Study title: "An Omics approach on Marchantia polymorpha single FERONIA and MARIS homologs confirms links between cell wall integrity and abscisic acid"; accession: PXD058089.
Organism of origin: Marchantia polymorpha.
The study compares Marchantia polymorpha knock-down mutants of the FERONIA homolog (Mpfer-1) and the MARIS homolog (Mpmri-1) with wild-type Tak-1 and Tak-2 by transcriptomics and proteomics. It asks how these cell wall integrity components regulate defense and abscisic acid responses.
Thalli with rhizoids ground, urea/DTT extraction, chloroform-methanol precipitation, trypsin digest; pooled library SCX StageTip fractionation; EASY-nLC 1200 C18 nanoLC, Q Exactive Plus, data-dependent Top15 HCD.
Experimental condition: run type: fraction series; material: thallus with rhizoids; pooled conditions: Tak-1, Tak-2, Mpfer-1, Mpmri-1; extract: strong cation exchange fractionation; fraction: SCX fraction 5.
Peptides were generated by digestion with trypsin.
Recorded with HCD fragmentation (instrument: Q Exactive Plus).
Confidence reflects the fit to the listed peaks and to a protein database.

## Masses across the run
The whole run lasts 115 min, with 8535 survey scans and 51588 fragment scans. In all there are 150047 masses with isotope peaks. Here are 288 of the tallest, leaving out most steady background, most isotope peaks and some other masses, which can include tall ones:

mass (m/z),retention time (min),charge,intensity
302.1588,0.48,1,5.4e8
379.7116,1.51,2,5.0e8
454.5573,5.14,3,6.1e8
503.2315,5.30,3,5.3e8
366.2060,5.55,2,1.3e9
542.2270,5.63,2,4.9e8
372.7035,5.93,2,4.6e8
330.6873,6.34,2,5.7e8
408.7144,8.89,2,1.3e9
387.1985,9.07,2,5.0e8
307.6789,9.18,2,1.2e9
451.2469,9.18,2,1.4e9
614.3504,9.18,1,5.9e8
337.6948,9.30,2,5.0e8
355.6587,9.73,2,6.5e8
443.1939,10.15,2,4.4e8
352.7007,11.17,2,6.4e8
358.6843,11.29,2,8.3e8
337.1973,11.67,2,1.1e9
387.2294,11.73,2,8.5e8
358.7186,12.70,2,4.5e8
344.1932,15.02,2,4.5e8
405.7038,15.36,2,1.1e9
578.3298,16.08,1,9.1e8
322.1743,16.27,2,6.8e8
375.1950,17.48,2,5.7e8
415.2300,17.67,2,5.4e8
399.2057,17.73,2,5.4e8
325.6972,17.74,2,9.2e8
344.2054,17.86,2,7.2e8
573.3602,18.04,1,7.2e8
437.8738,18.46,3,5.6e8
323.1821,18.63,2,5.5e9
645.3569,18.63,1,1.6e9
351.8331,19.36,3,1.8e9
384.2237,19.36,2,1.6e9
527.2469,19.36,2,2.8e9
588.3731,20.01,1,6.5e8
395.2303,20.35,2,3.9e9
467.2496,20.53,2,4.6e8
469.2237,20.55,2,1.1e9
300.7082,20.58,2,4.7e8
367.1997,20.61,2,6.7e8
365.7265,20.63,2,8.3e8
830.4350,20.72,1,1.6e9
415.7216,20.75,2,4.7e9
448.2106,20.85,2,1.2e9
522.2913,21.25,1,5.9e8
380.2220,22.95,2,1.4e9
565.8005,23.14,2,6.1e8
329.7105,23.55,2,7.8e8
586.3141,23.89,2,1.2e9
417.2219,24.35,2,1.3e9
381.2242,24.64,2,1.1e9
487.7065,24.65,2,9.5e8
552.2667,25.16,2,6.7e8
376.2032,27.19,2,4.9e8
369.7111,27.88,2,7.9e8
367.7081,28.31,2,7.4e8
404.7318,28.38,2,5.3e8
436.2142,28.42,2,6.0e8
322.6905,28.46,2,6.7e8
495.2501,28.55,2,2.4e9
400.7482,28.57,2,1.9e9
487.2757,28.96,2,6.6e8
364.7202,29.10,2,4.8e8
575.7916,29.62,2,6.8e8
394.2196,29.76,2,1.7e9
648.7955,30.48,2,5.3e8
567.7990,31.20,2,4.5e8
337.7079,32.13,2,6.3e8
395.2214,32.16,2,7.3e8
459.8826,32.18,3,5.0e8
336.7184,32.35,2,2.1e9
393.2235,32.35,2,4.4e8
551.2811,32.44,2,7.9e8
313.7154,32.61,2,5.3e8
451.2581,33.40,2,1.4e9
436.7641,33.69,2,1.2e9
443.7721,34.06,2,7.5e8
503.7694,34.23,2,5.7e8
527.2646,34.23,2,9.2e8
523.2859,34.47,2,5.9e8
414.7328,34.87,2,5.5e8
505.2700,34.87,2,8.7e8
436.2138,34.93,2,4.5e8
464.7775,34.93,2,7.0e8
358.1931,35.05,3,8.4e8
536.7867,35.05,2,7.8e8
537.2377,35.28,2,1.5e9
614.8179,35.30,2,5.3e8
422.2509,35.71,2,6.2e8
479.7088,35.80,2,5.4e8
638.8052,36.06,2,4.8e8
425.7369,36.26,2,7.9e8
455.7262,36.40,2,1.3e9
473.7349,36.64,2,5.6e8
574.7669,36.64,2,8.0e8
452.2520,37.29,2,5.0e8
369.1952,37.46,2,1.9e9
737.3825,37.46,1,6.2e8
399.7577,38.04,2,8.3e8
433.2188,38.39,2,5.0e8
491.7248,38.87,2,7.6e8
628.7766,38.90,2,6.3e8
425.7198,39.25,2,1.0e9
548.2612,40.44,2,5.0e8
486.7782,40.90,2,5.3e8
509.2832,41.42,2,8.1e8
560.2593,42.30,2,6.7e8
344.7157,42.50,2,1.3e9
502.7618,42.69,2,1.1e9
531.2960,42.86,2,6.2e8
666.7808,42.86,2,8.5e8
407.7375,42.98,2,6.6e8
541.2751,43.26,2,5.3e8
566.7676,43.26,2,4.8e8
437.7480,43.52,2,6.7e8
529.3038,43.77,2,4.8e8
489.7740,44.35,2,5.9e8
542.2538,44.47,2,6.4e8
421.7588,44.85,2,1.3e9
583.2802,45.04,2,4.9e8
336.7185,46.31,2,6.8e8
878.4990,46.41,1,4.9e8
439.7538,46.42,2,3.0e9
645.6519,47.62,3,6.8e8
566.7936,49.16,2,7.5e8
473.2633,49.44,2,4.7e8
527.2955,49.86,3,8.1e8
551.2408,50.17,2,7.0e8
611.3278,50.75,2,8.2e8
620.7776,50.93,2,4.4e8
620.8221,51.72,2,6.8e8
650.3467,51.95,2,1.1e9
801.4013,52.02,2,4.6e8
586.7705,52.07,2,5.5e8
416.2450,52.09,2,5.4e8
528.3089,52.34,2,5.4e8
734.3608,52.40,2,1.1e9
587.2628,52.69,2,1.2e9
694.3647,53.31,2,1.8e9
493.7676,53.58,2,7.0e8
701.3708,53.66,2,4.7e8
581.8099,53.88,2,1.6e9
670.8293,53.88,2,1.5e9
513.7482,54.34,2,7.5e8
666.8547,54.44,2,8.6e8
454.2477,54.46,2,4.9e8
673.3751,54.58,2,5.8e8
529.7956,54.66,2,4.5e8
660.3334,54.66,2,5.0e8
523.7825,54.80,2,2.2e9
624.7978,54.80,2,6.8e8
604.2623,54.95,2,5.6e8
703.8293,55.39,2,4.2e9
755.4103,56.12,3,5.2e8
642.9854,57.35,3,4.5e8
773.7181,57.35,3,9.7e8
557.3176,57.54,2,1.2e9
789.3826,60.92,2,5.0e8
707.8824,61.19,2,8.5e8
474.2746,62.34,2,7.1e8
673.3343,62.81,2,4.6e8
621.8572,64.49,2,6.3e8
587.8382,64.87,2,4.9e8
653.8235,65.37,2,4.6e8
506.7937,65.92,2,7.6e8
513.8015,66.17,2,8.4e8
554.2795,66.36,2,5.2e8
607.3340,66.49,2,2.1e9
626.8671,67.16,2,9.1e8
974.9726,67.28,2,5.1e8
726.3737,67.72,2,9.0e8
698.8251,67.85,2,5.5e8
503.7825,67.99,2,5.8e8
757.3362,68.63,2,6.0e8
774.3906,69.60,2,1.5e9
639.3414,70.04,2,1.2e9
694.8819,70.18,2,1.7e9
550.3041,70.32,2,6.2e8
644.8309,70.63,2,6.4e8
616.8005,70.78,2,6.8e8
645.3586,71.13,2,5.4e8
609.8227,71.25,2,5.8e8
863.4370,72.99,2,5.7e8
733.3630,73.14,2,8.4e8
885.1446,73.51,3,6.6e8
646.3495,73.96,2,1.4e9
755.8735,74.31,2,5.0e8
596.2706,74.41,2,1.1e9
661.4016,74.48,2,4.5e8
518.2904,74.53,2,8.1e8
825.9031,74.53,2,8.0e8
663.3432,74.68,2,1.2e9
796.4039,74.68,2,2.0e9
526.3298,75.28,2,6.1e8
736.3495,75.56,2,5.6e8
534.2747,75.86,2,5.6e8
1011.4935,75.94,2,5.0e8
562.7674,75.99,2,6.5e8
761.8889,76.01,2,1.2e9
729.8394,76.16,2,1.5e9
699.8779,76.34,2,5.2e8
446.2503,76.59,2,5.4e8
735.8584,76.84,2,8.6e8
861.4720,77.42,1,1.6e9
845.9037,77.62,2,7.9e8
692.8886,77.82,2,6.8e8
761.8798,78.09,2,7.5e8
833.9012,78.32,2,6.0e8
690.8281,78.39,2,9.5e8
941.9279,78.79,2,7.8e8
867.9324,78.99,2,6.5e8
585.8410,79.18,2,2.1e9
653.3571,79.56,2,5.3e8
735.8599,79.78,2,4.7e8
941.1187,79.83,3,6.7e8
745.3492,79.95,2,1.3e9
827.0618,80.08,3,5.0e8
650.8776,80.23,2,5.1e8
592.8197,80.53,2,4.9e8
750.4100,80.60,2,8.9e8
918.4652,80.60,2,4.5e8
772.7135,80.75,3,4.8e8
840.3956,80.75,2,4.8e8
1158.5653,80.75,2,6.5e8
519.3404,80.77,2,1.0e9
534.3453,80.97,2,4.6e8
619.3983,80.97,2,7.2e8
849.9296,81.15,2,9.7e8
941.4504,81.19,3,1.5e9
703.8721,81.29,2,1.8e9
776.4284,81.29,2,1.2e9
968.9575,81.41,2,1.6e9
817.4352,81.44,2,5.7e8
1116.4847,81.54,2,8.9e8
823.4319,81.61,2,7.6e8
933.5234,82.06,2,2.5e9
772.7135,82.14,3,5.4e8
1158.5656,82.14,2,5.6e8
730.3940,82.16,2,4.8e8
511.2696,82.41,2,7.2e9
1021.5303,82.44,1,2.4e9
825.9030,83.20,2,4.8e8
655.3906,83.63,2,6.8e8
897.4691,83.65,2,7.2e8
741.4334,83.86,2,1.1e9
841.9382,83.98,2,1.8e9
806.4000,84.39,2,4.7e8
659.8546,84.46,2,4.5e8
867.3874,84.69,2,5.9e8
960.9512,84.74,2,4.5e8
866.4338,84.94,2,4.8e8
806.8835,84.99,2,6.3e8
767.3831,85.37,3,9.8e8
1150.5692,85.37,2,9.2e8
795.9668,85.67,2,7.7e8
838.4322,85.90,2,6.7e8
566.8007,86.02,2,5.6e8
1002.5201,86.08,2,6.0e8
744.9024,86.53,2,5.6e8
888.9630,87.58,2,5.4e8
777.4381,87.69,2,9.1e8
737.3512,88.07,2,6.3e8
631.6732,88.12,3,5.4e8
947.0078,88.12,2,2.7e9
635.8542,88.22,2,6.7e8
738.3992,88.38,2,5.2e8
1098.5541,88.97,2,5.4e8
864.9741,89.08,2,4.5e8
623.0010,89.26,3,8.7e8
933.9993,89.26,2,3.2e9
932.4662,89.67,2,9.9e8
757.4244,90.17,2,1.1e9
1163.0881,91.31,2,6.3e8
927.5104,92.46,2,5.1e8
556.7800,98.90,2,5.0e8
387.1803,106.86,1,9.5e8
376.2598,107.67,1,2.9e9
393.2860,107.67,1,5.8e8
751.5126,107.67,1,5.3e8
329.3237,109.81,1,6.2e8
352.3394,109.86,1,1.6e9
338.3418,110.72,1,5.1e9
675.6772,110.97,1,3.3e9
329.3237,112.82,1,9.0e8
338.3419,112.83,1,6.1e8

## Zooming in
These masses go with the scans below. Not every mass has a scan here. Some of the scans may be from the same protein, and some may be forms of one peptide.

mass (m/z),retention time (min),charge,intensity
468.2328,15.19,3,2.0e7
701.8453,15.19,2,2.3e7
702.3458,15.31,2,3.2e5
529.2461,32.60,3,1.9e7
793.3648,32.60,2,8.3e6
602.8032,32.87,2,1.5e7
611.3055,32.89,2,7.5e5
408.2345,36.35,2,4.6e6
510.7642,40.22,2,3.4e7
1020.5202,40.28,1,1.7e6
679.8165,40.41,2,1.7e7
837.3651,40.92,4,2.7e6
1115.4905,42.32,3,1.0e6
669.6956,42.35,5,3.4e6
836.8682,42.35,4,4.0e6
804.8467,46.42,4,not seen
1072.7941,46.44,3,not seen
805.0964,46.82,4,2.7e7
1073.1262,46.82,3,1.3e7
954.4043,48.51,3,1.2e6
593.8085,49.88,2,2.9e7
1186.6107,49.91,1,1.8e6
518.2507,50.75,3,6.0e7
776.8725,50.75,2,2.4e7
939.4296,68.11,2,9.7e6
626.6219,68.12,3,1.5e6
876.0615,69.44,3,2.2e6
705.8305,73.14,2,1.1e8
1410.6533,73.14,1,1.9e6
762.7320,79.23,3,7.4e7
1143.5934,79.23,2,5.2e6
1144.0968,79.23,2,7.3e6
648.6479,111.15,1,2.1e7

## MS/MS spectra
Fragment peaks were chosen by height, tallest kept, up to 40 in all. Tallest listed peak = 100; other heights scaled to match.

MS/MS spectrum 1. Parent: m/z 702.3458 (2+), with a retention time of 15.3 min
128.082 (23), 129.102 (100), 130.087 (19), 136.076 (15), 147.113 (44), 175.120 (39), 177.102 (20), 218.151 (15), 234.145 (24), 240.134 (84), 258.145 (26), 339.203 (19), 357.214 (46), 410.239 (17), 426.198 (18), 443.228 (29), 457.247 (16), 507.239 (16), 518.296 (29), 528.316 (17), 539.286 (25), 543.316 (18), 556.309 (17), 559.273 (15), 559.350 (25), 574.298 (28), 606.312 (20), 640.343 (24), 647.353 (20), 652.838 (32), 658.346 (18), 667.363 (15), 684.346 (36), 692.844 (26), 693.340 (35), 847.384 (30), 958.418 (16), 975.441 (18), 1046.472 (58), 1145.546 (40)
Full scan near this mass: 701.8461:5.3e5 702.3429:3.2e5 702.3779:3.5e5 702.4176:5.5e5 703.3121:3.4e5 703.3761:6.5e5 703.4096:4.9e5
Top hit: EKVAQNAEDEAAK selected as M+1 - 0.99
Source protein: Endoplasmin homolog (AXG93_4324s1130, A0A176VZX9)
Fragment annotation: 147.11 y1 | 218.15 y2 | 847.38 y8 | 975.44 y9 | 1046.47 y10 | 1145.55 y11 | 258.15 b2 | 357.21 b3 | 556.31 b5 | 129.10 y1-H2O | 130.09 y1-NH3 | 958.42 y9-NH3 | 240.13 b2-H2O | 339.20 b3-H2O | 410.24 b4-H2O | 539.29 b5-NH3 | 528.32 a5 | 692.84 precursor-H2O(2+) | 693.34 precursor-NH3(2+)

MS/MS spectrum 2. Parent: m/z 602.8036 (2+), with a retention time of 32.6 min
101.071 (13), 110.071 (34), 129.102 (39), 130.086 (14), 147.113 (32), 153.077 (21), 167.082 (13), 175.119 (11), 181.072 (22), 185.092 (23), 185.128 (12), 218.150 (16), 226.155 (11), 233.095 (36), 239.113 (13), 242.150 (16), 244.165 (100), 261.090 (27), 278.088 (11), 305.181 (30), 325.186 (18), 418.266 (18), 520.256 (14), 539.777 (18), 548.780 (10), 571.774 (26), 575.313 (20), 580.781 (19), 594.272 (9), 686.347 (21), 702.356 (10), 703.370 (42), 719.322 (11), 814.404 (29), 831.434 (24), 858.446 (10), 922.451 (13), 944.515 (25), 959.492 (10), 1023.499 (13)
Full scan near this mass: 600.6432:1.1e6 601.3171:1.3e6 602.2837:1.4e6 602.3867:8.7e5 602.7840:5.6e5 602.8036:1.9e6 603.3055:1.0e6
Top hit: EMLQQNNSLK - 0.99
Source protein: Endoplasmin homolog (AXG93_4324s1130, A0A176VZX9)
Fragment annotation: 147.11 y1 | 575.31 y5 | 703.37 y6 | 831.43 y7 | 944.52 y8 | 261.09 b2 | 129.10 y1-H2O | 130.09 y1-NH3 | 686.35 y6-NH3 | 814.40 y7-NH3 | 233.10 a2 | 101.07 imm(Q)

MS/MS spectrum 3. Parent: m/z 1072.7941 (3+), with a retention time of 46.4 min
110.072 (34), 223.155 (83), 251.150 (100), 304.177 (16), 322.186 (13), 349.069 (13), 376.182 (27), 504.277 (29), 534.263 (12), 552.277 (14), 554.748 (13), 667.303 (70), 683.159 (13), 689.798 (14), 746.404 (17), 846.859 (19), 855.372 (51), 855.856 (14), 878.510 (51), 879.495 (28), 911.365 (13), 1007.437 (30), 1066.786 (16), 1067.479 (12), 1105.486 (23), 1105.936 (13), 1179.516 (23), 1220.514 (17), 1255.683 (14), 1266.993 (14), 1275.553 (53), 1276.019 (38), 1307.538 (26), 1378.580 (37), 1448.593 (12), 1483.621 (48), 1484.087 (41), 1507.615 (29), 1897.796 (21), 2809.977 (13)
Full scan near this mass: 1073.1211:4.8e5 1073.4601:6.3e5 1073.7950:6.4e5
Top hit: HIATEDPNETADTENAEASDDEDEIKNDK - 0.99
Source protein: Endoplasmin homolog (AXG93_4324s1130, A0A176VZX9)
Fragment annotation: 376.18 y3 | 504.28 y4 | 746.40 y6 | 1105.49 y9 | 1220.51 y10 | 1307.54 y11 | 1378.58 y12 | 689.80 y12(2+) | 1507.62 y13 | 846.86 y15(2+) | 1483.62 y27(2+) | 251.15 b2 | 322.19 b3 | 552.28 b5 | 667.30 b6 | 1007.44 b9 | 554.75 b10(2+) | 1179.52 b11 | 855.37 b16(2+) | 304.18 b3-H2O | 534.26 b5-H2O | 911.37 b17-NH3(2+) | 223.16 a2 | 1066.79 precursor-H2O(3+) | 110.07 imm(H)

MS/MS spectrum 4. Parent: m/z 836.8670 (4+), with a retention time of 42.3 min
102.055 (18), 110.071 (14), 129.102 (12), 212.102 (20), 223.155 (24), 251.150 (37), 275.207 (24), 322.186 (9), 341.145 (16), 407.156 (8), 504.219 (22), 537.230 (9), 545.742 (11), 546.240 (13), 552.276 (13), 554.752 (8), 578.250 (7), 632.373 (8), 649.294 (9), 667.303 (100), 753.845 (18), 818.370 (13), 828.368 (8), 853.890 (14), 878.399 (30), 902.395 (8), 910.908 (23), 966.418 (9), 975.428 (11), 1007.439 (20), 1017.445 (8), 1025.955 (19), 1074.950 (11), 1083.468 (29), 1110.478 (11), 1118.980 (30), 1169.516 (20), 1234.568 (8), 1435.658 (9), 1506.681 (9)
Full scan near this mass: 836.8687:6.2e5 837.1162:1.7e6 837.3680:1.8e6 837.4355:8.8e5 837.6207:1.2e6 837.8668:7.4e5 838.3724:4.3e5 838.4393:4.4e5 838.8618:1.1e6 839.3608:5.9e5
Relative to scan 3, this peptide measures about 128.08 Da heavier. The peaks in common include scan 3's b2, b3, b5, b6, b9 and b10(2+). Moved by the same mass, divided by the ion's charge: scan 3's y12 to 1506.68 (y13 here), y12(2+) to 753.85 (y13(2+) here), y15(2+) to 910.91 (y16(2+) here).
Top hit: HIATEDPNETADTENAEASDDEDEIKNDKK - 0.99
Source protein: Endoplasmin homolog (AXG93_4324s1130, A0A176VZX9)
Fragment annotation: 275.21 y2 | 632.37 y5 | 1435.66 y12 | 1506.68 y13 | 753.85 y13(2+) | 818.37 y14(2+) | 853.89 y15(2+) | 910.91 y16(2+) | 975.43 y17(2+) | 1025.96 y18(2+) | 1083.47 y19(2+) | 1118.98 y20(2+) | 1169.52 y21(2+) | 251.15 b2 | 322.19 b3 | 552.28 b5 | 667.30 b6 | 878.40 b8 | 1007.44 b9 | 504.22 b9(2+) | 554.75 b10(2+) | 129.10 y1-H2O | 902.40 y16-NH3(2+) | 966.42 y17-H2O(2+) | 1017.45 y18-NH3(2+) | 1074.95 y19-NH3(2+) | 1110.48 y20-NH3(2+) | 649.29 b6-H2O | 545.74 b10-H2O(2+) | 546.24 b10-NH3(2+) | 223.16 a2 | 212.10 internal PN | 341.15 internal PNE | 102.06 imm(E) | 110.07 imm(H)

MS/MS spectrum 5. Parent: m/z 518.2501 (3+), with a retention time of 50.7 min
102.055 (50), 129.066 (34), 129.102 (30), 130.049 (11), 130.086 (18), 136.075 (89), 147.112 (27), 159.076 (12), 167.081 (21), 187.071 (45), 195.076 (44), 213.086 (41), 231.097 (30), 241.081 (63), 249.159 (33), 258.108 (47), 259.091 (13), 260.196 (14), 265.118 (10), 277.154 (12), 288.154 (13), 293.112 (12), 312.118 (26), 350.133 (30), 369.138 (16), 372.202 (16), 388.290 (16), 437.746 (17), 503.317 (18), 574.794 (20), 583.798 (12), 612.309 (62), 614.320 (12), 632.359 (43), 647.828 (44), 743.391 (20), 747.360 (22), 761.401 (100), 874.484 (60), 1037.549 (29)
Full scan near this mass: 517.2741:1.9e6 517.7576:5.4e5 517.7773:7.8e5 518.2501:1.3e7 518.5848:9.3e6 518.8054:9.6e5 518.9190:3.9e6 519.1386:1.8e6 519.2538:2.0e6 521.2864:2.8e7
Top hit: EEAGEYLEEDKLK - 0.99
Source protein: Endoplasmin homolog (AXG93_4324s1130, A0A176VZX9)
Fragment annotation: 147.11 y1 | 260.20 y2 | 388.29 y3 | 503.32 y4 | 632.36 y5 | 761.40 y6 | 874.48 y7 | 437.75 y7(2+) | 1037.55 y8 | 583.80 y9(2+) | 612.31 y10(2+) | 647.83 y11(2+) | 259.09 b2 | 129.10 y1-H2O | 130.09 y1-NH3 | 743.39 y6-H2O | 372.20 y6-H2O(2+) | 574.79 y9-H2O(2+) | 241.08 b2-H2O | 312.12 b3-H2O | 369.14 b4-H2O | 102.06 a1 | 231.10 a2 | 129.07 internal AG | 159.08 internal GE-CO | 187.07 internal GE | 249.16 internal YL-CO | 258.11 internal EAG | 265.12 internal EY-CO | 277.15 internal YL | 293.11 internal EY | 350.13 internal GEY | 136.08 imm(Y)

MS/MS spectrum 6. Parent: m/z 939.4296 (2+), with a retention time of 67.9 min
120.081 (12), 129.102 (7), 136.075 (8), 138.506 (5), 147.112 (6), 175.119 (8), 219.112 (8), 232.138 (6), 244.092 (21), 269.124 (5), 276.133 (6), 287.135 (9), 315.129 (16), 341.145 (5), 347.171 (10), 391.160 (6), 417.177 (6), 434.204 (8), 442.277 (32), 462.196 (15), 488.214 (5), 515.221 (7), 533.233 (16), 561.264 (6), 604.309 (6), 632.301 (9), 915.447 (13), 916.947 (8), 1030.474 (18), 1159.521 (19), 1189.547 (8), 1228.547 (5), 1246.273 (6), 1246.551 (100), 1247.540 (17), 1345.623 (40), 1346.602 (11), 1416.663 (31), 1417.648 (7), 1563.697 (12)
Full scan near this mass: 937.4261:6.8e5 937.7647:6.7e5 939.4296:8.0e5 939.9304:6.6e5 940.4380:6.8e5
Top hit: ADGAFAVSEDTENEPLGR - 0.99
Source protein: Endoplasmin homolog (AXG93_4324s1130, A0A176VZX9)
Fragment annotation: 175.12 y1 | 232.14 y2 | 442.28 y4 | 915.45 y8 | 1030.47 y9 | 1159.52 y10 | 1246.55 y11 | 1345.62 y12 | 1416.66 y13 | 244.09 b3 | 315.13 b4 | 462.20 b5 | 533.23 b6 | 632.30 b7 | 1228.55 y11-H2O | 515.22 b6-H2O | 287.14 a4 | 434.20 a5 | 604.31 a7 | 219.11 internal AF | 276.13 internal GAF | 341.15 internal NEP | 347.17 internal GAFA | 391.16 internal DGAF | 120.08 imm(F)

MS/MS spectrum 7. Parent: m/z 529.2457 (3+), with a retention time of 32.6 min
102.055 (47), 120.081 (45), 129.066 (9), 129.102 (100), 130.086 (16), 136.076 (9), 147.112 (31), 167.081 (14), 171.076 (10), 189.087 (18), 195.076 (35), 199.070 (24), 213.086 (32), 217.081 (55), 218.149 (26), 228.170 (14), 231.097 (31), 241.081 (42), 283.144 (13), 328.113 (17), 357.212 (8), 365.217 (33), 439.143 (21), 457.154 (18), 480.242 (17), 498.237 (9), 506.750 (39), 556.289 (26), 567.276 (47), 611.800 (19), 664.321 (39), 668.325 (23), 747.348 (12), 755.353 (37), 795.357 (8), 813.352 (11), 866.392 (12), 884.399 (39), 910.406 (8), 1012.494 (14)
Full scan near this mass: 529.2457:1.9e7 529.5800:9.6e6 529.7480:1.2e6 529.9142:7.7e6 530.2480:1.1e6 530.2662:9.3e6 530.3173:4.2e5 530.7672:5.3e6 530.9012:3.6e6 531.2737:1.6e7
Top hit: EESEVKESTSDFAK - 0.99
Source protein: Endoplasmin homolog (AXG93_4324s1130, A0A176VZX9)
Fragment annotation: 147.11 y1 | 218.15 y2 | 365.22 y3 | 480.24 y4 | 567.28 y5 | 668.33 y6 | 755.35 y7 | 884.40 y8 | 1012.49 y9 | 506.75 y9(2+) | 556.29 y10(2+) | 664.32 y12(2+) | 129.10 y1-H2O | 130.09 y1-NH3 | 866.39 y8-H2O | 498.24 y9-NH3(2+) | 611.80 y11-H2O(2+) | 241.08 b2-H2O | 328.11 b3-H2O | 457.15 b4-H2O | 813.35 b7-H2O | 102.06 a1 | 231.10 a2 | 171.08 internal ST-H2O | 189.09 internal ST | 199.07 internal ES-H2O | 217.08 internal ES | 228.17 internal VK | 357.21 internal EVK | 120.08 imm(F)

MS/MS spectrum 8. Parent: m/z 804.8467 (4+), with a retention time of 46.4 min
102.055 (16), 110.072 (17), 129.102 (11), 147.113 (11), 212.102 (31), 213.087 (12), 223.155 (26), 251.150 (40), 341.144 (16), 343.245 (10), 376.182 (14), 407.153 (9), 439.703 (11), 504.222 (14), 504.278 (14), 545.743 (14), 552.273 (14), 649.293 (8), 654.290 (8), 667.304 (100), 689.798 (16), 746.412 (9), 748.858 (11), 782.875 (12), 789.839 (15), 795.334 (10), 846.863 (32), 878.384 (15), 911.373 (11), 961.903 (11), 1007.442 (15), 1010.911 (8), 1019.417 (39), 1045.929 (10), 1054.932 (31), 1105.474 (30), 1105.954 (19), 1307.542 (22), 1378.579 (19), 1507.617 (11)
The same neutral mass as scan 3, in a different charge state and at about the same time. The peaks in common include scan 3's y3, y4, y6, y11, y12, y12(2+), y13 and y15(2+).
Top hit: HIATEDPNETADTENAEASDDEDEIKNDK - 0.99
Source protein: Endoplasmin homolog (AXG93_4324s1130, A0A176VZX9)
Fragment annotation: 147.11 y1 | 376.18 y3 | 504.28 y4 | 746.41 y6 | 1307.54 y11 | 654.29 y11(2+) | 1378.58 y12 | 689.80 y12(2+) | 1507.62 y13 | 789.84 y14(2+) | 846.86 y15(2+) | 911.37 y16(2+) | 961.90 y17(2+) | 1019.42 y18(2+) | 1054.93 y19(2+) | 1105.47 y20(2+) | 251.15 b2 | 552.27 b5 | 667.30 b6 | 878.38 b8 | 439.70 b8(2+) | 1007.44 b9 | 504.22 b9(2+) | 129.10 y1-H2O | 1010.91 y18-NH3(2+) | 1045.93 y19-H2O(2+) | 649.29 b6-H2O | 545.74 b10-H2O(2+) | 223.16 a2 | 212.10 internal PN | 213.09 internal DP | 341.14 internal PNE | 102.06 imm(E) | 110.07 imm(H)

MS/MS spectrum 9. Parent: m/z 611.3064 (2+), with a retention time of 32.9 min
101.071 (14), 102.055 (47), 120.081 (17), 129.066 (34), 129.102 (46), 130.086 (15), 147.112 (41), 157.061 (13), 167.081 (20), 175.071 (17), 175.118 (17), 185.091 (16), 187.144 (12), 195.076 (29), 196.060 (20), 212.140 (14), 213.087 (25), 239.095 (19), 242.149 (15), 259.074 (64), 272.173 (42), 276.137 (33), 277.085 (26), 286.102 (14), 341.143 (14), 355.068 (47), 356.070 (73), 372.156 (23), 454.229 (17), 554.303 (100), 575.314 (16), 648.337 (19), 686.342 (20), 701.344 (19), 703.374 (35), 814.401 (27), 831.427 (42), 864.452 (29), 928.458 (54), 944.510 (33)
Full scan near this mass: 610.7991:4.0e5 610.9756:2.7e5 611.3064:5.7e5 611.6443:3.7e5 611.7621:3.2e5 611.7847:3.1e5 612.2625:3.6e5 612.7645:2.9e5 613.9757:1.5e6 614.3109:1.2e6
Top hit: EM[Oxidation]LQQNNSLK selected as M+1 - 0.90
Source protein: Endoplasmin homolog (AXG93_4324s1130, A0A176VZX9)
Fragment annotation: 147.11 y1 | 575.31 y5 | 703.37 y6 | 831.43 y7 | 944.51 y8 | 277.09 b2 | 129.10 y1-H2O | 130.09 y1-NH3 | 686.34 y6-NH3 | 814.40 y7-NH3 | 213.09 b2-CH4SO | 259.07 b2-H2O | 372.16 b3-H2O | 454.23 b4-CH4SO | 102.06 a1 | 101.07 imm(Q)

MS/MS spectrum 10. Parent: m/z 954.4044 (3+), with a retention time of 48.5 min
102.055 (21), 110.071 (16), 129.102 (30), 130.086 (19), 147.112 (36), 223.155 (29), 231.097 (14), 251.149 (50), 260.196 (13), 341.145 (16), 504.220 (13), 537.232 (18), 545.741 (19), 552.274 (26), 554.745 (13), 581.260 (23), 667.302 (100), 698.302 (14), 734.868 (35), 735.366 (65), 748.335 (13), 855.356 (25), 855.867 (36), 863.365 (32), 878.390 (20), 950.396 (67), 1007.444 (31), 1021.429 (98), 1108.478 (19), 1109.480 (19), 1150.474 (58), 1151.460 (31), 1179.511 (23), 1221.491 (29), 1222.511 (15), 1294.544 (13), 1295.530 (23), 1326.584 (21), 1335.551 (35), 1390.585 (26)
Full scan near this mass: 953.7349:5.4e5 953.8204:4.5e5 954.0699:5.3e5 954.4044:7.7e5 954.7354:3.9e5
Top hit: HIATEDPNETADTENAEASDDEDEIK selected as M+2 - 0.99
Source protein: Endoplasmin homolog (AXG93_4324s1130, A0A176VZX9)
Fragment annotation: 147.11 y1 | 260.20 y2 | 748.34 y6 | 863.37 y7 | 950.40 y8 | 1021.43 y9 | 1150.47 y10 | 1221.49 y11 | 1335.55 y12 | 251.15 b2 | 552.27 b5 | 667.30 b6 | 878.39 b8 | 1007.44 b9 | 504.22 b9(2+) | 1108.48 b10 | 554.75 b10(2+) | 1179.51 b11 | 1294.54 b12 | 698.30 b13(2+) | 855.36 b16(2+) | 129.10 y1-H2O | 130.09 y1-NH3 | 545.74 b10-H2O(2+) | 581.26 b11-H2O(2+) | 223.16 a2 | 231.10 internal TE | 341.15 internal PNE | 102.06 imm(E) | 110.07 imm(H) | 1109.48 b10 iso1

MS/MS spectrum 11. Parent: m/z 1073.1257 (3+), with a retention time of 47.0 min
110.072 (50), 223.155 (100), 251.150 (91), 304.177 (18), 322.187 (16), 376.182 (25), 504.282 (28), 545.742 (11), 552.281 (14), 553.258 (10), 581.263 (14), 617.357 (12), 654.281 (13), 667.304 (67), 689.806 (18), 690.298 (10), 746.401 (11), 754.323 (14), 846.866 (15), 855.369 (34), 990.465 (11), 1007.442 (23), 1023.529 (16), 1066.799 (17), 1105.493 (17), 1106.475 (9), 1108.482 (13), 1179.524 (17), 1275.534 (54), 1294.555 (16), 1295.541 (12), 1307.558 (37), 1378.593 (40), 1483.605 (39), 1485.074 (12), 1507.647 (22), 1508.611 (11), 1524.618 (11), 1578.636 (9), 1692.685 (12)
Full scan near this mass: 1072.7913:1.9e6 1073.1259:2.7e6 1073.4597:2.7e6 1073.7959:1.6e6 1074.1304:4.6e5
Top hit: HIATEDPNETADTENAEASDDEDEIKNDK selected as M+1 - 0.99
Source protein: Endoplasmin homolog (AXG93_4324s1130, A0A176VZX9)
Fragment annotation: 376.18 y3 | 504.28 y4 | 617.36 y5 | 746.40 y6 | 990.47 y8 | 1105.49 y9 | 553.26 y9(2+) | 1307.56 y11 | 654.28 y11(2+) | 1378.59 y12 | 689.81 y12(2+) | 1507.65 y13 | 754.32 y13(2+) | 846.87 y15(2+) | 1275.53 y23(2+) | 1483.61 y27(2+) | 251.15 b2 | 322.19 b3 | 552.28 b5 | 667.30 b6 | 1007.44 b9 | 1108.48 b10 | 1179.52 b11 | 1294.56 b12 | 1524.62 b14 | 855.37 b16(2+) | 304.18 b3-H2O | 545.74 b10-H2O(2+) | 581.26 b11-H2O(2+) | 1692.69 b16-NH3 | 223.16 a2 | 1066.80 precursor-H2O(3+) | 110.07 imm(H)

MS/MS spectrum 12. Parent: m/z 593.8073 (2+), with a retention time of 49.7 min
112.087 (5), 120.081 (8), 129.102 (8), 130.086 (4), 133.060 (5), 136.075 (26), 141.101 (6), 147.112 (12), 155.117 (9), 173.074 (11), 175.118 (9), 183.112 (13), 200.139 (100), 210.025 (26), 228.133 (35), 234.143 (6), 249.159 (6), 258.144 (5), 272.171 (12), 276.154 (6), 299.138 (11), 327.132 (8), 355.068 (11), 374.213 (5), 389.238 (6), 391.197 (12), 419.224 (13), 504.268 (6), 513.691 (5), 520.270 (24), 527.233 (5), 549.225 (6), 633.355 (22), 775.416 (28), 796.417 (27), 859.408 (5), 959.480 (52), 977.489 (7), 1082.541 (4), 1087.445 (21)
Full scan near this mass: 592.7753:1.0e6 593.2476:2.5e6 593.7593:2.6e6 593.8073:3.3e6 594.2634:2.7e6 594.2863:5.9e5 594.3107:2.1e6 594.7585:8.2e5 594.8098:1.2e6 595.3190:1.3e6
Top hit: NIYYITGQSK - 0.99
Source protein: Endoplasmin homolog (AXG93_4324s1130, A0A176VZX9)
Fragment annotation: 147.11 y1 | 234.14 y2 | 419.22 y4 | 520.27 y5 | 633.36 y6 | 796.42 y7 | 959.48 y8 | 228.13 b2 | 391.20 b3 | 129.10 y1-H2O | 130.09 y1-NH3 | 200.14 a2 | 299.14 internal YY-CO | 327.13 internal YY | 136.08 imm(Y)

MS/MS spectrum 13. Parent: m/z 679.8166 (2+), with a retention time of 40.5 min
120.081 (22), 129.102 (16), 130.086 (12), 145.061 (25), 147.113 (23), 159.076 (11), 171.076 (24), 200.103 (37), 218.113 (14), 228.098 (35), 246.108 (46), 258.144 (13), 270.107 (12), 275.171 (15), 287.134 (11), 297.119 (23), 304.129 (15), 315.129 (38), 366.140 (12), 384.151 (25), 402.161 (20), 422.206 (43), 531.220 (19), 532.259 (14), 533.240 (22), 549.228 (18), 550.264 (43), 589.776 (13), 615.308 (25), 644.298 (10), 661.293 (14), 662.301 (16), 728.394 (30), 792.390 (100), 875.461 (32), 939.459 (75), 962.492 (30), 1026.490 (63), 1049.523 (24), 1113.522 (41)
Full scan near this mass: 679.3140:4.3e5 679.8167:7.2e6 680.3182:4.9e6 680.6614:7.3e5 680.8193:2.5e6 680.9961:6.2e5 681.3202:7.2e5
Top hit: SGTSSFLEQM[Oxidation]QK - 0.99
Source protein: Endoplasmin homolog (AXG93_4324s1130, A0A176VZX9)
Fragment annotation: 147.11 y1 | 275.17 y2 | 422.21 y3 | 550.26 y4 | 792.39 y6 | 939.46 y7 | 1026.49 y8 | 1113.52 y9 | 145.06 b2 | 246.11 b3 | 129.10 y1-H2O | 130.09 y1-NH3 | 258.14 y2-NH3 | 533.24 y4-NH3 | 615.31 y5-CH4SO | 661.29 y5-H2O | 728.39 y6-CH4SO | 875.46 y7-CH4SO | 962.49 y8-CH4SO | 1049.52 y9-CH4SO | 228.10 b3-H2O | 315.13 b4-H2O | 402.16 b5-H2O | 549.23 b6-H2O | 218.11 a3 | 159.08 internal GT | 120.08 imm(F)

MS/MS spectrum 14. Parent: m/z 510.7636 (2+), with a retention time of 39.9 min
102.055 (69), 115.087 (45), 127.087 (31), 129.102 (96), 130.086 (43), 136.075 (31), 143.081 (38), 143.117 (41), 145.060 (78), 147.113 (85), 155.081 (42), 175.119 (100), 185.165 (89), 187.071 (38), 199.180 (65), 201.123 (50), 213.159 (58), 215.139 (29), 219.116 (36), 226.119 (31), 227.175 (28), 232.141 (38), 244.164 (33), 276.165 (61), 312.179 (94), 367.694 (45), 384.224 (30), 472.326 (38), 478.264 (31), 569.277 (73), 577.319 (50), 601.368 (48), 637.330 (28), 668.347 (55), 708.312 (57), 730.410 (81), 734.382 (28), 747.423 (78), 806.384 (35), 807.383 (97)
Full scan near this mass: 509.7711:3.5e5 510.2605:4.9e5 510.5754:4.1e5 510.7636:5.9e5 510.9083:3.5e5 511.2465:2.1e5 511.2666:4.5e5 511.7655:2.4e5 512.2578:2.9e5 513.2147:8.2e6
Top hit: SGEGLTSLEK - 0.90
Source protein: Endoplasmin homolog (AXG93_4324s1130, A0A176VZX9)
Fragment annotation: 147.11 y1 | 577.32 y5 | 747.42 y7 | 145.06 b2 | 129.10 y1-H2O | 130.09 y1-NH3 | 730.41 y7-NH3 | 102.06 imm(E)

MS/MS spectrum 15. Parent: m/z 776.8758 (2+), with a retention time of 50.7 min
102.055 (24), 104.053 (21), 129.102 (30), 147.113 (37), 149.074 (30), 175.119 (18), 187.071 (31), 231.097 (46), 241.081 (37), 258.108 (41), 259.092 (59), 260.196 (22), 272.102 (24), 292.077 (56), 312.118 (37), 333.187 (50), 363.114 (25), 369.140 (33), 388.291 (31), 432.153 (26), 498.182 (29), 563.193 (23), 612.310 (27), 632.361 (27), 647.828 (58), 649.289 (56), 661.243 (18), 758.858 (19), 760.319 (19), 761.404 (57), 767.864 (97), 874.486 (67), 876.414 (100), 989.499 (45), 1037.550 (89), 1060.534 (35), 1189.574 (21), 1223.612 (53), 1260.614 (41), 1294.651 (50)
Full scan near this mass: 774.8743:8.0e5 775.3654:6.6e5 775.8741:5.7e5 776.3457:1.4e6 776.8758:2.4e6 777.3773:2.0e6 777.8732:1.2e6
Same neutral mass as scan 5, in a different charge state and at about the same time. Shared peaks include scan 5's y2, y3, y5, y6, y7, y8, y10(2+) and y11(2+).
Top hit: EEAGEYLEEDKLK - 0.99
Source protein: Endoplasmin homolog (AXG93_4324s1130, A0A176VZX9)
Fragment annotation: 147.11 y1 | 260.20 y2 | 388.29 y3 | 632.36 y5 | 761.40 y6 | 874.49 y7 | 1037.55 y8 | 1223.61 y10 | 612.31 y10(2+) | 1294.65 y11 | 647.83 y11(2+) | 259.09 b2 | 129.10 y1-H2O | 241.08 b2-H2O | 312.12 b3-H2O | 369.14 b4-H2O | 498.18 b5-H2O | 661.24 b6-H2O | 102.06 a1 | 231.10 a2 | 767.86 precursor-H2O(2+) | 187.07 internal GE | 258.11 internal EAG

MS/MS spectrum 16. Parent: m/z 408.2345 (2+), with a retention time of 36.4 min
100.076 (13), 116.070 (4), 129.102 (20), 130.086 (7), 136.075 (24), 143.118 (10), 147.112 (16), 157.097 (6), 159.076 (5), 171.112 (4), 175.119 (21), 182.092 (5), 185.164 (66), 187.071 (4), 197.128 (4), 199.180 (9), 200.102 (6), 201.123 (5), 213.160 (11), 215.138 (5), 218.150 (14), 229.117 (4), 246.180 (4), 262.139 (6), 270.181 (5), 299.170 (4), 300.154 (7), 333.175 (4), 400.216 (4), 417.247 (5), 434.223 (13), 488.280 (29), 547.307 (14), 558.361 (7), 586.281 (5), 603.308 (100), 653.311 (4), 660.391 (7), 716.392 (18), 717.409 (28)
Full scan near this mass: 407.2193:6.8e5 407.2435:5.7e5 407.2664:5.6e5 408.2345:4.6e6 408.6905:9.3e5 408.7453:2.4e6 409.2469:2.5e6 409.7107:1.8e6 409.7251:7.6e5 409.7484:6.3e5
Top hit: VLDALER - 0.85 or VIDALER - 0.15
The I/L forms fit the peaks equally well.
Source protein: RRM domain-containing protein (AXG93_154s1220, A0A176VI62)
Fragment annotation under the best match: 175.12 y1 | 417.25 y3 | 488.28 y4 | 603.31 y5 | 716.39 y6 | 213.16 b2 | 400.22 y3-NH3 | 586.28 y5-NH3 | 185.16 a2 | 159.08 internal DA-CO | 187.07 internal DA | 201.12 internal LD-CO | 229.12 internal LD | 300.15 internal LDA

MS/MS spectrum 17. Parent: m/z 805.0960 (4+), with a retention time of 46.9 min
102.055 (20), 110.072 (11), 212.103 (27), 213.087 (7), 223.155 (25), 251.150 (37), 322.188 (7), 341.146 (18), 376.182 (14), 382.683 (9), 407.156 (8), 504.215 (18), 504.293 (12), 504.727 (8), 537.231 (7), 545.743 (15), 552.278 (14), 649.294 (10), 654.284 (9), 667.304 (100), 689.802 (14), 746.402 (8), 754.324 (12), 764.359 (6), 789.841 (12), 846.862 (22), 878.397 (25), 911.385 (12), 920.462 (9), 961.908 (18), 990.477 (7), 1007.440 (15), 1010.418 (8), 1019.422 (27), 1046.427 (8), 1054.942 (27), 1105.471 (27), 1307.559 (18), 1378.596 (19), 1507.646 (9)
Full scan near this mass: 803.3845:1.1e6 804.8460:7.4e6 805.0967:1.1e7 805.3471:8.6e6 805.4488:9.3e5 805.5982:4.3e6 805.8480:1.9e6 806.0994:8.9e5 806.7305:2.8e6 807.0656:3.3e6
Top hit: HIATEDPNETADTENAEASDDEDEIKNDK selected as M+1 - 0.99
Source protein: Endoplasmin homolog (AXG93_4324s1130, A0A176VZX9)
Fragment annotation: 376.18 y3 | 746.40 y6 | 990.48 y8 | 1307.56 y11 | 654.28 y11(2+) | 1378.60 y12 | 689.80 y12(2+) | 1507.65 y13 | 754.32 y13(2+) | 789.84 y14(2+) | 846.86 y15(2+) | 911.39 y16(2+) | 961.91 y17(2+) | 1019.42 y18(2+) | 1054.94 y19(2+) | 1105.47 y20(2+) | 251.15 b2 | 322.19 b3 | 552.28 b5 | 667.30 b6 | 764.36 b7 | 382.68 b7(2+) | 878.40 b8 | 1007.44 b9 | 1010.42 y18-H2O(2+) | 1046.43 y19-NH3(2+) | 649.29 b6-H2O | 545.74 b10-H2O(2+) | 223.16 a2 | 212.10 internal PN | 213.09 internal DP | 341.15 internal PNE | 102.06 imm(E) | 110.07 imm(H)

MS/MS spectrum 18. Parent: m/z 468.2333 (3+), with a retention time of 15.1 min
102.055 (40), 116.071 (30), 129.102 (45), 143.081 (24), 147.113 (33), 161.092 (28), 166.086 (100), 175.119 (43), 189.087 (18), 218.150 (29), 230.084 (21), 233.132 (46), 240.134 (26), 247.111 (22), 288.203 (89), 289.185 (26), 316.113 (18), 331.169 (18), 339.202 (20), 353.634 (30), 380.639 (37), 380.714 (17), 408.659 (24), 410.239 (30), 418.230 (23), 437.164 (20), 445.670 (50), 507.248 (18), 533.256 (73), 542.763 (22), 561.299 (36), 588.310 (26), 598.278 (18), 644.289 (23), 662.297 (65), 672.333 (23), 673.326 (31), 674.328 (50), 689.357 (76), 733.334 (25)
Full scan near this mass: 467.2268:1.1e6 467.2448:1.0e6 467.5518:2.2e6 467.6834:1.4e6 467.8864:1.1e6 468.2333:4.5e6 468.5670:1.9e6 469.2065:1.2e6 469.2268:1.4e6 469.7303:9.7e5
Top hit: EKVAQNAEDEAAK - 0.99
Source protein: Endoplasmin homolog (AXG93_4324s1130, A0A176VZX9)
Fragment annotation: 147.11 y1 | 218.15 y2 | 289.19 y3 | 418.23 y4 | 533.26 y5 | 662.30 y6 | 733.33 y7 | 129.10 y1-H2O | 644.29 y6-H2O | 240.13 b2-H2O | 339.20 b3-H2O | 410.24 b4-H2O | 102.06 a1 | 316.11 internal AED

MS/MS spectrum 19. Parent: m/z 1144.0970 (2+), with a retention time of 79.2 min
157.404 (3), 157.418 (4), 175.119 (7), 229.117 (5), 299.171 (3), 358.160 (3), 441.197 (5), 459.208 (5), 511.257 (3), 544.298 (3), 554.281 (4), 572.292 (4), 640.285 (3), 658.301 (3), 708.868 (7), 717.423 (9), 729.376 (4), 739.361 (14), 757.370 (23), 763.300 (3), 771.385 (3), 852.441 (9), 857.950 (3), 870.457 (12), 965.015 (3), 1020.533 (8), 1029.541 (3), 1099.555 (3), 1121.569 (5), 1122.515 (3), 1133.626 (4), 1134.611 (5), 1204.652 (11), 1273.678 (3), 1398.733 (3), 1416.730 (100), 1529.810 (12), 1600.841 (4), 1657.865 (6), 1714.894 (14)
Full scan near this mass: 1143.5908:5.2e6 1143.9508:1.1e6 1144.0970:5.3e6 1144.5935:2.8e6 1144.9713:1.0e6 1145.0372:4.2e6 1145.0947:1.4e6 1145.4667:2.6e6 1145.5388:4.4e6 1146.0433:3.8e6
Top hit: VEETLGGAIPDALSTDSEVVKR selected as M+1 - 0.99
Source protein: Endoplasmin homolog (AXG93_4324s1130, A0A176VZX9)
Fragment annotation: 175.12 y1 | 717.42 y6 | 1020.53 y9 | 1204.65 y11 | 1416.73 y13 | 708.87 y13(2+) | 1529.81 y14 | 1600.84 y15 | 1657.87 y16 | 1714.89 y17 | 857.95 y17(2+) | 965.02 y19(2+) | 1029.54 y20(2+) | 229.12 b2 | 358.16 b3 | 459.21 b4 | 572.29 b5 | 757.37 b8 | 870.46 b9 | 441.20 b4-H2O | 554.28 b5-H2O | 739.36 b8-H2O | 852.44 b9-H2O | 544.30 a5 | 729.38 a8 | 299.17 internal LGGA

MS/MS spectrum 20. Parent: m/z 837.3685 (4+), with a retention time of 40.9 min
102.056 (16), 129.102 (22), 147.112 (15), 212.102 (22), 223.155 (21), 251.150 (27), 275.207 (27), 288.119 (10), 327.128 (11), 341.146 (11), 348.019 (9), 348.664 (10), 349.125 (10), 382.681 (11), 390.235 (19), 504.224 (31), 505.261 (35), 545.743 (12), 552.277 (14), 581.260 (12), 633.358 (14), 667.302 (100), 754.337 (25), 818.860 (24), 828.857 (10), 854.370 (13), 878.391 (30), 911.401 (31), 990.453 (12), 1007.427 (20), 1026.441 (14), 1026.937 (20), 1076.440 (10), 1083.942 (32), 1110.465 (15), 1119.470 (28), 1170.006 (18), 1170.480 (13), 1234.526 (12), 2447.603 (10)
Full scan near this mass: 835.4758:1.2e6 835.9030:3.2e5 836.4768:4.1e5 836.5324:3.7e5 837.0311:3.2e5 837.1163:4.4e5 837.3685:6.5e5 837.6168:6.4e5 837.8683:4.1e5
Top hit: HIATEDPNETADTENAEASDDEDEIKN[Deamidated]DKK selected as M+1 - 0.90
Source protein: Endoplasmin homolog (AXG93_4324s1130, A0A176VZX9)
Fragment annotation: 147.11 y1 | 275.21 y2 | 390.24 y3 | 505.26 y4 | 633.36 y5 | 754.34 y13(2+) | 818.86 y14(2+) | 854.37 y15(2+) | 911.40 y16(2+) | 1026.44 y18(2+) | 1083.94 y19(2+) | 1119.47 y20(2+) | 1170.01 y21(2+) | 1234.53 y22(2+) | 251.15 b2 | 552.28 b5 | 667.30 b6 | 382.68 b7(2+) | 878.39 b8 | 1007.43 b9 | 504.22 b9(2+) | 129.10 y1-H2O | 1110.47 y20-H2O(2+) | 545.74 b10-H2O(2+) | 581.26 b11-H2O(2+) | 223.16 a2 | 212.10 internal PN | 288.12 internal TAD | 327.13 internal DPN | 341.15 internal PNE | 102.06 imm(E) | 1026.94 y18(2+) iso1

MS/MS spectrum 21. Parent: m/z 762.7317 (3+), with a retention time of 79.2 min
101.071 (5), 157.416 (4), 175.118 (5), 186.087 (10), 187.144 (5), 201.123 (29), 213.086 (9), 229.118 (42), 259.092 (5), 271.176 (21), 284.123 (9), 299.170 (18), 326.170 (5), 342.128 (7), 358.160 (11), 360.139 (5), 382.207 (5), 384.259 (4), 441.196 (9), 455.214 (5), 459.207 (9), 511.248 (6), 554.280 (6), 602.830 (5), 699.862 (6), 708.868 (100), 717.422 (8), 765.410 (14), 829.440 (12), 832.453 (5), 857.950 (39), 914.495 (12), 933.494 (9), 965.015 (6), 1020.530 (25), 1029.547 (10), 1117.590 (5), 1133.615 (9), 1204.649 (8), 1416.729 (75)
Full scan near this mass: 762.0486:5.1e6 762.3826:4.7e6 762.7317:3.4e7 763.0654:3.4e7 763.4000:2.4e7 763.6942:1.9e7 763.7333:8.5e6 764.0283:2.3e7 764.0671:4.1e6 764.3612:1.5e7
Top hit: VEETLGGAIPDALSTDSEVVKR - 0.99
Source protein: Endoplasmin homolog (AXG93_4324s1130, A0A176VZX9)
Fragment annotation: 175.12 y1 | 717.42 y6 | 832.45 y7 | 933.49 y8 | 1020.53 y9 | 1133.62 y10 | 1204.65 y11 | 602.83 y11(2+) | 1416.73 y13 | 708.87 y13(2+) | 765.41 y14(2+) | 829.44 y16(2+) | 857.95 y17(2+) | 914.50 y18(2+) | 965.02 y19(2+) | 229.12 b2 | 358.16 b3 | 459.21 b4 | 699.86 y13-H2O(2+) | 441.20 b4-H2O | 554.28 b5-H2O | 201.12 a2 | 186.09 internal GGA | 213.09 internal PD | 259.09 internal EE | 284.12 internal PDA | 299.17 internal LGGA | 326.17 internal IPD | 342.13 internal EET-H2O | 360.14 internal EET

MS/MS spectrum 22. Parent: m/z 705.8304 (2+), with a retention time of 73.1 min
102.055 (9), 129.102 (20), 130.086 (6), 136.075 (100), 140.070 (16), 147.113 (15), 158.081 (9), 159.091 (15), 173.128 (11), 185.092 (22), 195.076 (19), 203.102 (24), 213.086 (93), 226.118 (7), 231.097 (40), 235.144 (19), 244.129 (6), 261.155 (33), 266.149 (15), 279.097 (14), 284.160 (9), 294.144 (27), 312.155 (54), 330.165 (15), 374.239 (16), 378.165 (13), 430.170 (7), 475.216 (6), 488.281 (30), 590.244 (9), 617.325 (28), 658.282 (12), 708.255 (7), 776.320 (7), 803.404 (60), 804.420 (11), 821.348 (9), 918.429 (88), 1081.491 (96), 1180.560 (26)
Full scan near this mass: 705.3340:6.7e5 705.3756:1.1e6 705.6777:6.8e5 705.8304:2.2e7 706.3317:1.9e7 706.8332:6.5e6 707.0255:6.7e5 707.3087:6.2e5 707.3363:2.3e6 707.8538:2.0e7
Top hit: ETVYDWENLNK - 0.99
Source protein: Endoplasmin homolog (AXG93_4324s1130, A0A176VZX9)
Fragment annotation: 147.11 y1 | 261.16 y2 | 374.24 y3 | 488.28 y4 | 617.33 y5 | 803.40 y6 | 918.43 y7 | 1081.49 y8 | 1180.56 y9 | 231.10 b2 | 330.17 b3 | 129.10 y1-H2O | 130.09 y1-NH3 | 244.13 y2-NH3 | 213.09 b2-H2O | 312.16 b3-H2O | 475.22 b4-H2O | 590.24 b5-H2O | 776.32 b6-H2O | 102.06 a1 | 203.10 a2 | 279.10 internal YD | 378.17 internal VYD | 430.17 internal WEN | 136.08 imm(Y) | 159.09 imm(W)

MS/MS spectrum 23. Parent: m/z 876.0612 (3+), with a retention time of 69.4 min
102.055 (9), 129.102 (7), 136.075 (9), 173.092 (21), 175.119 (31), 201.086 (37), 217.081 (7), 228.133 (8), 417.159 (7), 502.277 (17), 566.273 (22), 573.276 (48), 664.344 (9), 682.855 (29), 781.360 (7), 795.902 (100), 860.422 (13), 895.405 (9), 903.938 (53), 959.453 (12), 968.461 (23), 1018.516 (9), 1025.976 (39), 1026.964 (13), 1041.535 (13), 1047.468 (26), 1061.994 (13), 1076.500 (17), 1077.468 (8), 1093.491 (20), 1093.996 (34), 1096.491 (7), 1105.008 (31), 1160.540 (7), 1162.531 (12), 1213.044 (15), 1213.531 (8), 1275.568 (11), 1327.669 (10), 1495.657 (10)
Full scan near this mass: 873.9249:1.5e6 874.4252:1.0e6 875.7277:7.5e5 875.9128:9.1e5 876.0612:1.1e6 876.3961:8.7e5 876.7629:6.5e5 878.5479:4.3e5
Top hit: AETDGTDESEPEPVQVRPDWPDR selected as M+1 - 0.99
Source protein: RRM domain-containing protein (AXG93_154s1220, A0A176VI62)
Fragment annotation: 175.12 y1 | 573.28 y4 | 682.86 y11(2+) | 795.90 y13(2+) | 860.42 y14(2+) | 903.94 y15(2+) | 968.46 y16(2+) | 1025.98 y17(2+) | 1076.50 y18(2+) | 1105.01 y19(2+) | 1162.53 y20(2+) | 1213.04 y21(2+) | 201.09 b2 | 417.16 b4 | 959.45 y16-H2O(2+) | 1096.49 y19-NH3(2+) | 173.09 a2 | 217.08 internal TD | 228.13 internal VQ | 102.06 imm(E)

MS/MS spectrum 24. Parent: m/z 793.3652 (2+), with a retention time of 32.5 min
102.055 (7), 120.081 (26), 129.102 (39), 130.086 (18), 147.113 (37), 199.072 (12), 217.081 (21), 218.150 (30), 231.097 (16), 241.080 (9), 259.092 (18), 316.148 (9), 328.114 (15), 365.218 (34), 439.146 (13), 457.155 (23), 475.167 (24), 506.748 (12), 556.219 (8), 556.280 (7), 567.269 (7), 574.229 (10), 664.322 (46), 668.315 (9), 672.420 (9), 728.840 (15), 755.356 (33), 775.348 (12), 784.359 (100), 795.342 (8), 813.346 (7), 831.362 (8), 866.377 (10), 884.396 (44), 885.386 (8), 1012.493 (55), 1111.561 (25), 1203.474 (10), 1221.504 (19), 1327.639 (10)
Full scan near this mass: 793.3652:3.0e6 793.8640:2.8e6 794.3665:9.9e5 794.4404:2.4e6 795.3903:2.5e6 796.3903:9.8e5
The same neutral mass as scan 7, at another charge and at about the same time. The peaks in common include that scan's y5, y6, y7, y8, y9, y9(2+), y10(2+) and y12(2+).
Top hit: EESEVKESTSDFAK - 0.99
Source protein: Endoplasmin homolog (AXG93_4324s1130, A0A176VZX9)
Fragment annotation: 147.11 y1 | 218.15 y2 | 365.22 y3 | 567.27 y5 | 668.32 y6 | 755.36 y7 | 884.40 y8 | 1012.49 y9 | 506.75 y9(2+) | 1111.56 y10 | 556.28 y10(2+) | 1327.64 y12 | 664.32 y12(2+) | 728.84 y13(2+) | 259.09 b2 | 475.17 b4 | 574.23 b5 | 831.36 b7 | 1221.50 b11 | 129.10 y1-H2O | 130.09 y1-NH3 | 866.38 y8-H2O | 241.08 b2-H2O | 328.11 b3-H2O | 457.16 b4-H2O | 556.22 b5-H2O | 102.06 a1 | 231.10 a2 | 784.36 precursor-H2O(2+) | 199.07 internal ES-H2O | 217.08 internal ES | 316.15 internal SEV | 120.08 imm(F)

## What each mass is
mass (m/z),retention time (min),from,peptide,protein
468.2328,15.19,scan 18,EKVAQNAEDEAAK,Endoplasmin homolog (A0A176VZX9)
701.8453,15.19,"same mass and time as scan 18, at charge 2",EKVAQNAEDEAAK,Endoplasmin homolog (A0A176VZX9)
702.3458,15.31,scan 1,EKVAQNAEDEAAK selected as M+1,Endoplasmin homolog (A0A176VZX9)
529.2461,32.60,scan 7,EESEVKESTSDFAK,Endoplasmin homolog (A0A176VZX9)
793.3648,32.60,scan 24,EESEVKESTSDFAK,Endoplasmin homolog (A0A176VZX9)
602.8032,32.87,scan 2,EMLQQNNSLK,Endoplasmin homolog (A0A176VZX9)
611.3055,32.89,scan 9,EM[Oxidation]LQQNNSLK selected as M+1,Endoplasmin homolog (A0A176VZX9)
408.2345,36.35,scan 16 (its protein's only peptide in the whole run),VLDALER,RRM domain-containing protein (A0A176VI62) (rests on one peptide)
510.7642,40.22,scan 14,SGEGLTSLEK,Endoplasmin homolog (A0A176VZX9)
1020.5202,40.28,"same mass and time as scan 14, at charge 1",SGEGLTSLEK,Endoplasmin homolog (A0A176VZX9)
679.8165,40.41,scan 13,SGTSSFLEQM[Oxidation]QK,Endoplasmin homolog (A0A176VZX9)
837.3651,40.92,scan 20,HIATEDPNETADTENAEASDDEDEIKN[Deamidated]DKK selected as M+1,Endoplasmin homolog (A0A176VZX9)
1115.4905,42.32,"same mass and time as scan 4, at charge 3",HIATEDPNETADTENAEASDDEDEIKNDKK,Endoplasmin homolog (A0A176VZX9)
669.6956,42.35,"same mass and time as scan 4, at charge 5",HIATEDPNETADTENAEASDDEDEIKNDKK,Endoplasmin homolog (A0A176VZX9)
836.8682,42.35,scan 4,HIATEDPNETADTENAEASDDEDEIKNDKK,Endoplasmin homolog (A0A176VZX9)
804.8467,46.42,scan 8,HIATEDPNETADTENAEASDDEDEIKNDK,Endoplasmin homolog (A0A176VZX9)
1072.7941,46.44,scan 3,HIATEDPNETADTENAEASDDEDEIKNDK,Endoplasmin homolog (A0A176VZX9)
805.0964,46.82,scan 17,HIATEDPNETADTENAEASDDEDEIKNDK selected as M+1,Endoplasmin homolog (A0A176VZX9)
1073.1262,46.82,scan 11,HIATEDPNETADTENAEASDDEDEIKNDK selected as M+1,Endoplasmin homolog (A0A176VZX9)
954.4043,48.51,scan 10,HIATEDPNETADTENAEASDDEDEIK selected as M+2,Endoplasmin homolog (A0A176VZX9)
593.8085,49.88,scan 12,NIYYITGQSK,Endoplasmin homolog (A0A176VZX9)
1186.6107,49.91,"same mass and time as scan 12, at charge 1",NIYYITGQSK,Endoplasmin homolog (A0A176VZX9)
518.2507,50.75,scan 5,EEAGEYLEEDKLK,Endoplasmin homolog (A0A176VZX9)
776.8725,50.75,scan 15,EEAGEYLEEDKLK,Endoplasmin homolog (A0A176VZX9)
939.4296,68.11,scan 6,ADGAFAVSEDTENEPLGR,Endoplasmin homolog (A0A176VZX9)
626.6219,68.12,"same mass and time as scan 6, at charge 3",ADGAFAVSEDTENEPLGR,Endoplasmin homolog (A0A176VZX9)
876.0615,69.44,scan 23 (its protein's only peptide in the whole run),AETDGTDESEPEPVQVRPDWPDR selected as M+1,RRM domain-containing protein (A0A176VI62) (rests on one peptide)
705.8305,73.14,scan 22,ETVYDWENLNK,Endoplasmin homolog (A0A176VZX9)
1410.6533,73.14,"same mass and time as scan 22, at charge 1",ETVYDWENLNK,Endoplasmin homolog (A0A176VZX9)
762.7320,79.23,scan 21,VEETLGGAIPDALSTDSEVVKR,Endoplasmin homolog (A0A176VZX9)
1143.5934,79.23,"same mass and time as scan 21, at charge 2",VEETLGGAIPDALSTDSEVVKR,Endoplasmin homolog (A0A176VZX9)
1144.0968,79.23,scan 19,VEETLGGAIPDALSTDSEVVKR selected as M+1,Endoplasmin homolog (A0A176VZX9)
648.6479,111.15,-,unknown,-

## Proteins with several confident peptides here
- Scans 1, 2, 3, 4, 5, 6, 7, 8, 9, 10, 11, 12, 13, 14, 15, 17, 18, 19, 20, 21, 22 and 24: 13 peptides of Endoplasmin homolog (AXG93_4324s1130, A0A176VZX9). These scans cover residues 31-66, 178-189, 231-248, 258-270, 337-347, 459-468, 484-513, 552-561, 572-581 and 730-742 of its 844 residues.
- Scans 16 and 23: 2 peptides of RRM domain-containing protein (AXG93_154s1220, A0A176VI62). These scans cover residues 324-330 and 353-375 of its 389 residues.